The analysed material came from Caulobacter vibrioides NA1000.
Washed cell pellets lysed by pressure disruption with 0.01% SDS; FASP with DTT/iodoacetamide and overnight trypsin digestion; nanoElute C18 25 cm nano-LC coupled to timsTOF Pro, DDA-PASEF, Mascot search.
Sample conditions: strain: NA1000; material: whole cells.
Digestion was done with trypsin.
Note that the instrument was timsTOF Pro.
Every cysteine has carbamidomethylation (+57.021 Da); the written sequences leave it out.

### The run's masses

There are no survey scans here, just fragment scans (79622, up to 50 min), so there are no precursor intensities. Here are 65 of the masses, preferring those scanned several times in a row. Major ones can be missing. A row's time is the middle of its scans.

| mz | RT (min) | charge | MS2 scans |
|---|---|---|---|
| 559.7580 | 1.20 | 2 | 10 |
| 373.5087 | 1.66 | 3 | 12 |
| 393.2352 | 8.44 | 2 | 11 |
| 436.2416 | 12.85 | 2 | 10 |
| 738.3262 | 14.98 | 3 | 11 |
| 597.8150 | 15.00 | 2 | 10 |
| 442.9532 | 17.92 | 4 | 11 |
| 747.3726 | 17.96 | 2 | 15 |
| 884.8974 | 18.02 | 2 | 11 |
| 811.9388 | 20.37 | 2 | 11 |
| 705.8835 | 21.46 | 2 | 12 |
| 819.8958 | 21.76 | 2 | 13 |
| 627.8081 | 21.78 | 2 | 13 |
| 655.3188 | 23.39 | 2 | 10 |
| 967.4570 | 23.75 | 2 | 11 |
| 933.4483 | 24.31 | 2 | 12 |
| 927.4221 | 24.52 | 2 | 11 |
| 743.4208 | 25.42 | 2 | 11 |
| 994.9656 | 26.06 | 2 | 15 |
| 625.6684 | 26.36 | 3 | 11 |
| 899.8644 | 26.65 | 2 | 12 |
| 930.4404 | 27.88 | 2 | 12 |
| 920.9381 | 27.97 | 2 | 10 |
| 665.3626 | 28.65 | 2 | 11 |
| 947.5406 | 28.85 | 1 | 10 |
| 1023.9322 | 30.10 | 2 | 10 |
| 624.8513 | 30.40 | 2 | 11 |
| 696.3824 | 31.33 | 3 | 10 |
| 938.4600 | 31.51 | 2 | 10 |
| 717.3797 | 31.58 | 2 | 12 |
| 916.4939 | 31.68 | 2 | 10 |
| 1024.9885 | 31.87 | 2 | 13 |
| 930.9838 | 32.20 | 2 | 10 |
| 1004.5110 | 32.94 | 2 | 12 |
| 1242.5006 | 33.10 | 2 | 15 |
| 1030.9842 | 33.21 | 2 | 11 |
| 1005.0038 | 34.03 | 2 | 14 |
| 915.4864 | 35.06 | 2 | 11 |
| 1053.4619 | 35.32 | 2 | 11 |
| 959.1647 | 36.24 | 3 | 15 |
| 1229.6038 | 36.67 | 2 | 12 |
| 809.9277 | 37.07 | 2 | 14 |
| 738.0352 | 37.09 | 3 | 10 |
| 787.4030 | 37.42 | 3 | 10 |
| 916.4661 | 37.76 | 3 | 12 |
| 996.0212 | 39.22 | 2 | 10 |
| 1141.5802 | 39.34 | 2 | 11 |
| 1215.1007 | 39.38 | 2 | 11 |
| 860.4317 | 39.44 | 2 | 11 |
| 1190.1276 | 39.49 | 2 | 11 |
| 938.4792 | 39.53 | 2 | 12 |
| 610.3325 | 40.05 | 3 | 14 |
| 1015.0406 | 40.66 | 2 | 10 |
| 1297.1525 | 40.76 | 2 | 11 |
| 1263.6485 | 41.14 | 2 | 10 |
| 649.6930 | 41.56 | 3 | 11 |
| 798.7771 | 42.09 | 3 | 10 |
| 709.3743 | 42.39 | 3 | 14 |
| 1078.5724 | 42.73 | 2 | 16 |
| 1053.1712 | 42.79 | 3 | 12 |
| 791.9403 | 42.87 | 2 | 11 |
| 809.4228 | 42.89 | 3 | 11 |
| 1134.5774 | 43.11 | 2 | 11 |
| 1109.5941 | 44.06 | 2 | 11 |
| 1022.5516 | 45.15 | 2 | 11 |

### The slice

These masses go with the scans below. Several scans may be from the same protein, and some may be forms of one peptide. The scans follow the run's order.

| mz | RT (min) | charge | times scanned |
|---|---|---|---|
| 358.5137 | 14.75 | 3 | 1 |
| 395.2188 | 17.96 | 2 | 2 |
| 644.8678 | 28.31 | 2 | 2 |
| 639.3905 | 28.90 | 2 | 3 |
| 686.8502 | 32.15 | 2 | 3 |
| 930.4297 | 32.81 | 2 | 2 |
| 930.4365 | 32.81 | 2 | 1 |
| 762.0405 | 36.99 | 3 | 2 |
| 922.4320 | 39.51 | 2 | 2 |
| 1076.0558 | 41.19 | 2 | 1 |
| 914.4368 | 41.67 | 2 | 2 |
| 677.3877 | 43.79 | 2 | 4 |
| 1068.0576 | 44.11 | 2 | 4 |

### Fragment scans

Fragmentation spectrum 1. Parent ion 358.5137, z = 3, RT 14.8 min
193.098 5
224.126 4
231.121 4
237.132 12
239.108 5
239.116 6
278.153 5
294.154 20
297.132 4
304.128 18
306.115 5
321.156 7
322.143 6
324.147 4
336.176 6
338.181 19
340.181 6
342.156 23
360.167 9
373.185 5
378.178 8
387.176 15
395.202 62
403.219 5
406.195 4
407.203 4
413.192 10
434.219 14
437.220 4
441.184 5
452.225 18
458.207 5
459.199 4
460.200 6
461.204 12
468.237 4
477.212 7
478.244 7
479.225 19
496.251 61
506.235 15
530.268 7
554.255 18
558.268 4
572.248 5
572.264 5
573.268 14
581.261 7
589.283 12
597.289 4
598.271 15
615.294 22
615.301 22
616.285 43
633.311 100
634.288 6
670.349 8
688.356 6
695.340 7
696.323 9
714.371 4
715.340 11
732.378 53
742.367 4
Peptide: FGHVHTGYR, 99%
Ions assigned: y5 (633.311), y3 (395.202), y4 (496.251), y6 (732.378), y5-NH3 (616.285), b3 (342.156), y5-H2O (615.301), int GHV (294.154), y2 (338.181), y4-NH3 (479.225), int HV (237.132), y3-NH3 (378.178), y2-NH3 (321.156), y4-H2O (478.244), y6-H2O (714.371), int HTGY (459.199), b3-H2O (324.147)

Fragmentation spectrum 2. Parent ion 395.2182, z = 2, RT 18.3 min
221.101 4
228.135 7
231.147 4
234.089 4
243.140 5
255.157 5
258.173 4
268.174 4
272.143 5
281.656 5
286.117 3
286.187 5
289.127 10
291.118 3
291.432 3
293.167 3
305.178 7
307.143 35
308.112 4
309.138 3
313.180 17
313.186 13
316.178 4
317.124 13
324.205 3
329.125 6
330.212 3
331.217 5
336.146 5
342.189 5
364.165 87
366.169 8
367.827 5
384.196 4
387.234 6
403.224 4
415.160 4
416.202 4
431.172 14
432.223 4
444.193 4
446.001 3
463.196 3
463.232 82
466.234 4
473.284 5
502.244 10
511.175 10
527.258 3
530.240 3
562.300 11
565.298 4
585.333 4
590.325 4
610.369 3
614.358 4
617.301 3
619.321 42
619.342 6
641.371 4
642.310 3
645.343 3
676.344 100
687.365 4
Peptide: LGGVVGCK, 99%
Ions assigned: y7 (676.344), y3 (364.165), y4 (463.232), y6 (619.321), y2 (307.143), int GGVV (313.186), y5 (562.300), b3 (228.135), y5++ (281.656)

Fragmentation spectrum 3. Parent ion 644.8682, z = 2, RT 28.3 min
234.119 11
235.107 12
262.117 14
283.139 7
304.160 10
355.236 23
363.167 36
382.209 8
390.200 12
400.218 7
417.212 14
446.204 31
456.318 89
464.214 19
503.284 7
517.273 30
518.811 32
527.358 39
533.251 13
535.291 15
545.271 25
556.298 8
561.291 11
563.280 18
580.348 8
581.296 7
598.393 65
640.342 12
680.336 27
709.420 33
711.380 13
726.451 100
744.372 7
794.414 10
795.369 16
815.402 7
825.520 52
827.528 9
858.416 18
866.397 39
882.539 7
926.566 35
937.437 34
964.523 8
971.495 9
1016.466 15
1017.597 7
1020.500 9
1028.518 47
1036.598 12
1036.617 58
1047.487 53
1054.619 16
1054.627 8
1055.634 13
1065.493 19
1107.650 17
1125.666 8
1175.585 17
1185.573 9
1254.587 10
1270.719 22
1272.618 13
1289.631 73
Peptide: YAQTVQAAPLVK, 99%
Ions assigned: y7 (726.451), y4 (456.318), y6 (598.393), y10-H2O (1036.617), y8 (825.520), y5 (527.358), b3 (363.167), y9 (926.566), y7-NH3 (709.420), y10-H2O++ (518.811), b4-H2O (446.204), b5-H2O (545.271), b4 (464.214), b5 (563.280), y11-H2O (1107.650), a5 (535.291), b2 (235.107), y11 (1125.666), y10 (1054.627), b8-H2O (815.402), int AQTV (400.218), b7-H2O (744.372)
Probable co-eluting peptide: NFGIM[+15.9949]AHIDAGK [z=2] - b2 (262.117), y4 (390.200), y5 (503.284), y6 (640.342), y7 (711.380), y8 (858.416), y9 (971.495), y10 (1028.518), y11 (1175.585)

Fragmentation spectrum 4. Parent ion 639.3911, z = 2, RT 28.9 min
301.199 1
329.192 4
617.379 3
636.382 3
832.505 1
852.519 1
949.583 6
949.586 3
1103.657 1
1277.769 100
Peptide: TARPPLPVVATR, 90%
Ions assigned: prec (1277.769), y9 (949.583), b3 (329.192), b6 (636.382), a3 (301.199), b8 (832.505), b11 (1103.657)

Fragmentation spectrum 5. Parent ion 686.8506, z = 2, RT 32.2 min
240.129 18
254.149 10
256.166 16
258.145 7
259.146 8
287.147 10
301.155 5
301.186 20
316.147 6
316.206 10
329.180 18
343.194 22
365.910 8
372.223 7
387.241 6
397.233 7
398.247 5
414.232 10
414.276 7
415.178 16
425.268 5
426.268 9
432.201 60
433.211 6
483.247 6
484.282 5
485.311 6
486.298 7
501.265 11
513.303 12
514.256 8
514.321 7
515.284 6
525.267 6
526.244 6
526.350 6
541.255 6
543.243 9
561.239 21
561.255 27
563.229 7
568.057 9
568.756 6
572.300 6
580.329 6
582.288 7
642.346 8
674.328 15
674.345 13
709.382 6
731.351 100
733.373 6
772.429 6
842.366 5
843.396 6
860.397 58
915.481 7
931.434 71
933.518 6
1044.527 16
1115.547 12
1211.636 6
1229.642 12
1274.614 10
Peptide: VSAALAEGLEPCR, 99%
Ions assigned: y6 (731.351), y8 (931.434), y3 (432.201), y7 (860.397), y4 (561.239), a4 (301.186), b4 (329.180), y3-NH3 (415.178), y9 (1044.527), int AAL (256.166), y5 (674.328), y10 (1115.547), b6 (513.303), y4-H2O (543.243), b7 (642.346), y9-NH3++ (514.256), b3 (258.145), a6 (485.311), y7-H2O (842.366)

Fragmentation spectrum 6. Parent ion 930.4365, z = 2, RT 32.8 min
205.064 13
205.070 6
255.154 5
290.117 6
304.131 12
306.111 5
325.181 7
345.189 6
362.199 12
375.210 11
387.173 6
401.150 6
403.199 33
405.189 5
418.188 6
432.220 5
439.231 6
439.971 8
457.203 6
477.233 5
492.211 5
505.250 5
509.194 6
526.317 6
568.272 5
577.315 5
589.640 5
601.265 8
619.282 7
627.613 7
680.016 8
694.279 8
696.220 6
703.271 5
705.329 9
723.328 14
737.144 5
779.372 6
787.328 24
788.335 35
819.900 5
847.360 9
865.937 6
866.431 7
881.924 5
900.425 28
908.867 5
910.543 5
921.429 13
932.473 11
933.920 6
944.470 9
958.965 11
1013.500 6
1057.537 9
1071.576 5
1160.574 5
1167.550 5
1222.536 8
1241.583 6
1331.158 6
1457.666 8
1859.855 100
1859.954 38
Peptide: GM[+15.9949]VVTDGGNLIYDM[+15.9949]ASGK, 90%
Ions assigned: prec (1859.855), b4 (403.199), y8 (900.425), y7 (787.328), y7-CH4SO (723.328), b2 (205.064), prec-H2O++ (921.429), b3 (304.131), y4 (362.199), b9 (847.360), b6-H2O (601.265), y14 (1457.666), b6 (619.282), y9 (1013.500), y12 (1241.583), int M[+15.9949]AS (306.111), y5-NH3 (492.211), y16-NH3++ (819.900), y11-NH3 (1167.550)

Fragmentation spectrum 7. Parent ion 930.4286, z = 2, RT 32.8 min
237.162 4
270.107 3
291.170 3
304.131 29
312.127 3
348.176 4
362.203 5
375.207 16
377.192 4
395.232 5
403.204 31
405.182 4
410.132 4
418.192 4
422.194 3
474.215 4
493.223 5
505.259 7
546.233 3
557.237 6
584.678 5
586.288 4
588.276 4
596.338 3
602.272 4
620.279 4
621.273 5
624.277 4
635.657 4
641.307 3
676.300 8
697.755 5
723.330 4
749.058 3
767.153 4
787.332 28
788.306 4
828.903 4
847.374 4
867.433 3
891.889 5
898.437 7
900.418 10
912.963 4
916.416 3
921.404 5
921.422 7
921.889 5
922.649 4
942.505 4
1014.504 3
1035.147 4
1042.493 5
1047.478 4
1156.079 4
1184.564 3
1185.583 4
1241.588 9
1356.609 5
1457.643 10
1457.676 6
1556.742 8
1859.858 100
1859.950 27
The same precursor as scan 6 and at about the same time. Recurring here: scan 6's b3, b4, b9, y4, y7, y8, y12 and y14.
Peptide: GM[+15.9949]VVTDGGNLIYDM[+15.9949]ASGK, 99%
Ions assigned: prec (1859.858), b4 (403.204), b3 (304.131), y7 (787.332), a4 (375.207), y14 (1457.643), y8 (900.418), y12 (1241.588), y15 (1556.742), b7 (676.300), prec-CH4SO++ (898.437), prec-H2O++ (921.422), y13 (1356.609), y4 (362.203), b9 (847.374), y7-CH4SO (723.330), y6 (624.277), y3 (291.170), y11 (1184.564)

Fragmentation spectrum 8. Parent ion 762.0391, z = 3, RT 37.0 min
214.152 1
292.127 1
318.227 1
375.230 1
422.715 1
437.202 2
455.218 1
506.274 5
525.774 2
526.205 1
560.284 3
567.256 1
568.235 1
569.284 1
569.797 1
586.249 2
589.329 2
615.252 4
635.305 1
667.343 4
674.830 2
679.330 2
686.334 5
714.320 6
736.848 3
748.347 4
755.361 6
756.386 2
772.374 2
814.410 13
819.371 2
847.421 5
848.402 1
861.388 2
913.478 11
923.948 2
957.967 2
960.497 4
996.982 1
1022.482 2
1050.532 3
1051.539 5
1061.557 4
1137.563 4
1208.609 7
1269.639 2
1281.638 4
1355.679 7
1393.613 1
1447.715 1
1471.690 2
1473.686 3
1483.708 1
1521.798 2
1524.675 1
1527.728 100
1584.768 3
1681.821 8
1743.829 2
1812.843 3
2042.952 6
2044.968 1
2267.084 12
Peptide: QIETMPHVMFGGLAHEPAYR, 90%
Ions assigned: y15 (1681.821), y6-NH3 (755.361), y18 (2042.952), y4 (506.274), b14-NH3++ (748.347), y16 (1812.843), y14 (1584.768), y6 (772.374), b5-NH3 (586.249), y12++ (674.830), b7-H2O (819.371), y5 (635.305), b4-NH3 (455.218), a2 (214.152), y13 (1447.715)

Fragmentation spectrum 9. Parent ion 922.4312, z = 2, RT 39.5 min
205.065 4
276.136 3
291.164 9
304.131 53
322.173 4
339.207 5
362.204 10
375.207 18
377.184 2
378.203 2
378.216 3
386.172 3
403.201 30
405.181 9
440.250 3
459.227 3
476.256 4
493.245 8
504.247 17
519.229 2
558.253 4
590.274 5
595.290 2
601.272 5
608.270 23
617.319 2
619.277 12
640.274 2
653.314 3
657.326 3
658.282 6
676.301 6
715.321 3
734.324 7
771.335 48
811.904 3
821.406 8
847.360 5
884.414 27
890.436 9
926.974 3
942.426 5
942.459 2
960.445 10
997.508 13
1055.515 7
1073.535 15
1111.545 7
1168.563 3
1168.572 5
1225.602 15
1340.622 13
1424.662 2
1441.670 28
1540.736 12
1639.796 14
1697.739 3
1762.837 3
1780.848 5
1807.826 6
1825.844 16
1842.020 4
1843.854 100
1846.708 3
Against scan 7, the neutral mass is about 15.99 Da lighter. Recurring here: that scan's b3, b4, b7, b9, y3 and y4. Shifted by that mass: that scan's y6 to 608.270, y7 to 771.335, y8 to 884.414, y11 to 1168.563, y12 to 1225.602.
Peptide: GM[+15.9949]VVTDGGNLIYDMASGK, 99%
Ions assigned: prec (1843.854), b3 (304.131), y7 (771.335), b4 (403.201), y14 (1441.670), y8 (884.414), y6 (608.270), a4 (375.207), b5 (504.247), b11 (1073.535), y12 (1225.602), y16 (1639.796), y9 (997.508), y13 (1340.622), y15 (1540.736), b6 (619.277), y4 (362.204), b10 (960.445), prec-CH4SO++ (890.436), y3 (291.164), y5 (493.245), b11-H2O (1055.515), y10 (1111.545), b7-H2O (658.282), b7 (676.301), b10-H2O (942.426), b6-H2O (601.272), b9 (847.360), a5 (476.256), b2 (205.065), a3 (276.136), b5-CH4SO (440.250), y16-NH3++ (811.904), b8-H2O (715.321), b17 (1697.739), y11 (1168.563), y14-NH3 (1424.662)

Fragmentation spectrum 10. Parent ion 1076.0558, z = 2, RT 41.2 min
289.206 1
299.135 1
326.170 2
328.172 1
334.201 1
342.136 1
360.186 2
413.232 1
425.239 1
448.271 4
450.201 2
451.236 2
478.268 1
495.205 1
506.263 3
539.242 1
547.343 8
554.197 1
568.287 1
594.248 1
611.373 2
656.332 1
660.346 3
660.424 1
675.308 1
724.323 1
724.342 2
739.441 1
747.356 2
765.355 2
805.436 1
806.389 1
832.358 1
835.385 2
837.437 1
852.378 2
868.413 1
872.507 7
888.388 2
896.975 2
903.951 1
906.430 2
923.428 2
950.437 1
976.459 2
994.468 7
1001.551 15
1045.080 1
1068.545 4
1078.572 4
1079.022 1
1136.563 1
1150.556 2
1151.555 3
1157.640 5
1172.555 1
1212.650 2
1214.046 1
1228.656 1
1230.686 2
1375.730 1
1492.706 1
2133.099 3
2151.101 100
Peptide: TGSLFAM[+15.9949]QAAGVEPDIVTLSK, 99%
Ions assigned: prec (2151.101), y9 (1001.551), y5 (547.343), y8 (872.507), b10 (994.468), y11 (1157.640), y4 (448.271), b5 (506.263), b10-H2O (976.459), y17++ (896.975), b12 (1150.556), b8 (852.378), int VEP (326.170), b7 (724.342), b9 (923.428), int PDIV (425.239), y12 (1228.656), a5 (478.268), y6 (660.424)

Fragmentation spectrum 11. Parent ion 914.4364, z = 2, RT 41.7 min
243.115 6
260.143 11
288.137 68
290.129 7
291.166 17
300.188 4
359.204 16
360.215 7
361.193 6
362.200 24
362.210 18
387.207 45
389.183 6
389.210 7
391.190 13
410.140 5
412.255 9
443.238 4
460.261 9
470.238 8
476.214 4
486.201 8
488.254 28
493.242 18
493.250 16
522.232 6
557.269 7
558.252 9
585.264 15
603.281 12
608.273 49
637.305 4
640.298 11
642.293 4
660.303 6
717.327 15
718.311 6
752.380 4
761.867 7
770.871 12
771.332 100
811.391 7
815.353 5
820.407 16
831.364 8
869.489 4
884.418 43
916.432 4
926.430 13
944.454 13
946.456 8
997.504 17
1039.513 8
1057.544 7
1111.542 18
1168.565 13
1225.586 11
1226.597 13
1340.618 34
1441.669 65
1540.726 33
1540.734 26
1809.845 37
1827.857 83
Against scan 9, this peptide measures about 15.99 Da lighter. The peaks in common include scan 9's y8, y9, y10, y11, y12, y13, y14 and y15. Shifted by that mass: scan 9's b3 to 288.137, b4 to 387.207, b5 to 488.254, b6 to 603.281, b7 to 660.303.
Peptide: GMVVTDGGNLIYDMASGK, 99%
Ions assigned: y7 (771.332), prec (1827.857), b3 (288.137), y14 (1441.669), y6 (608.273), b4 (387.207), y8 (884.418), y13 (1340.618), b5 (488.254), y15 (1540.734), y4 (362.200), y10 (1111.542), y5 (493.242), y9 (997.504), y3 (291.166), y16++ (820.407), b6-H2O (585.264), b8 (717.327), b10 (944.454), b10-H2O (926.430), y11 (1168.565), y12 isotope (1226.597), y15++ (770.871), b6 (603.281), a3 (260.143), y12 (1225.586), a5 (460.261), b5-H2O (470.238), b9 (831.364), b11-H2O (1039.513), y16-H2O++ (811.391), y15-H2O++ (761.867), b11 (1057.544), b7 (660.303), int YDM (410.140), y5-NH3 (476.214), b7-H2O (642.293)

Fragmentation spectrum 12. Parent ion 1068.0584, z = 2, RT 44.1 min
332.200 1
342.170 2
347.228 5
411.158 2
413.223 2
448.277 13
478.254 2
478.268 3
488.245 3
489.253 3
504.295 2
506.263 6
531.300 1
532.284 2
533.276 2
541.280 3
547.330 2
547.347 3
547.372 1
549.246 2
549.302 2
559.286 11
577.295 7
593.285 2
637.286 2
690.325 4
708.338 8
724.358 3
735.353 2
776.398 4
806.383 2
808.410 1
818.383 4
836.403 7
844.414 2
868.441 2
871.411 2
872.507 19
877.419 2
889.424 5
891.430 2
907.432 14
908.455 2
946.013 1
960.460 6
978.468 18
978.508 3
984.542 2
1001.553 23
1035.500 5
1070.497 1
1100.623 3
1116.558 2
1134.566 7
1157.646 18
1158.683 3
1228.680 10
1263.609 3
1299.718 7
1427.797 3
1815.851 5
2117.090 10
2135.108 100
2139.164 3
Against scan 10, the neutral mass is about 15.99 Da lighter. Shared peaks include scan 10's b5, y4, y5, y8, y9, y11 and y12. Moved by the same mass: that scan's b7 to 708.338, b9 to 907.432, b10 to 978.468, b12 to 1134.566.
Peptide: TGSLFAMQAAGVEPDIVTLSK, 99%
Ions assigned: prec (2135.108), y9 (1001.553), y8 (872.507), y11 (1157.646), b10 (978.468), b9 (907.432), y4 (448.277), b6-H2O (559.286), y12 (1228.680), b7 (708.338), b12 (1134.566), b8 (836.403), y13 (1299.718), b6 (577.295), b10-H2O (960.460), b5 (506.263), b9-H2O (889.424), b11 (1035.500), y3 (347.228), b8-H2O (818.383), b7-H2O (690.325), y5 (547.347), b13 (1263.609), b5-H2O (488.245), a5 (478.268), y14 (1427.797), y10 (1100.623), b12-H2O (1116.558), a6 (549.302), y9-NH3 (984.542), int LFA (332.200)

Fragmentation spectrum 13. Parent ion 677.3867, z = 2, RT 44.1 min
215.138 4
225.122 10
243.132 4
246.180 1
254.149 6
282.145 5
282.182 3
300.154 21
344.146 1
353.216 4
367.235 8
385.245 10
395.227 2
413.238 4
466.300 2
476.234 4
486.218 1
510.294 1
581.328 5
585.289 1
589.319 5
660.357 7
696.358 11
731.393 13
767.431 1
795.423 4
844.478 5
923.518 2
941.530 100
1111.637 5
Peptide: ELGIPLAALDDVK, 99%
Ions assigned: y9 (941.530), b3 (300.154), y7 (731.393), a4 (385.245), b2-H2O (225.122), y6 (660.357), y11 (1111.637), y5 (589.319), b3-H2O (282.145), int PLAALD (581.328), y8 (844.478), int PLAA (353.216), b4 (413.238), y4 (476.234), a2 (215.138), b2 (243.132), int PLA (282.182), int PLAAL (466.300), y9-H2O (923.518), b4-H2O (395.227), int LDD (344.146), b5 (510.294), y2 (246.180)

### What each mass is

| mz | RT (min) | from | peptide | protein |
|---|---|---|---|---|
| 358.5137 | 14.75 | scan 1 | FGHVHTGYR | rpiA |
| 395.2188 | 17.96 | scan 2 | LGGVVGCK | SH3 domain protein (A0A0H3CAX6) |
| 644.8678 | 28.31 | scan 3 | YAQTVQAAPLVK | SH3 domain protein (A0A0H3CAX6) |
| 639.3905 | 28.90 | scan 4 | TARPPLPVVATR | bioA |
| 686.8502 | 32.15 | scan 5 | VSAALAEGLEPCR | bioA |
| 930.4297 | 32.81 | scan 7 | GM[+15.9949]VVTDGGNLIYDM[+15.9949]ASGK | rpiA |
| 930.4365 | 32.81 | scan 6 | GM[+15.9949]VVTDGGNLIYDM[+15.9949]ASGK | rpiA |
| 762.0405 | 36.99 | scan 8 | QIETMPHVMFGGLAHEPAYR | bioA |
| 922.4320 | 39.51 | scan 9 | GM[+15.9949]VVTDGGNLIYDMASGK | rpiA |
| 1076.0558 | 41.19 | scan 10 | TGSLFAM[+15.9949]QAAGVEPDIVTLSK | bioA |
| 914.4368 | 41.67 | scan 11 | GMVVTDGGNLIYDMASGK | rpiA |
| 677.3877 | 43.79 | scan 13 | ELGIPLAALDDVK | rpiA |
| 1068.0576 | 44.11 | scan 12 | TGSLFAMQAAGVEPDIVTLSK | bioA |

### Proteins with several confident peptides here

- Scans 1, 6, 7, 9, 11 and 13: 3 peptides of Ribose-5-phosphate isomerase A (rpiA, B8GYT0). These scans cover residues 62-74, 138-146 and 167-184 of its 227 residues.
- Scans 2 and 3: 2 peptides of SH3 domain protein (CCNA_03169, A0A0H3CAX6). These scans cover residues 40-47 and 118-129 of its 194 residues.
- Scans 4, 5, 8, 10 and 12: 4 peptides of Adenosylmethionine-8-amino-7-oxononanoate aminotransferase (bioA, A0A0H3C742). These scans cover residues 23-34, 72-91, 249-269 and 335-347 of its 420 residues.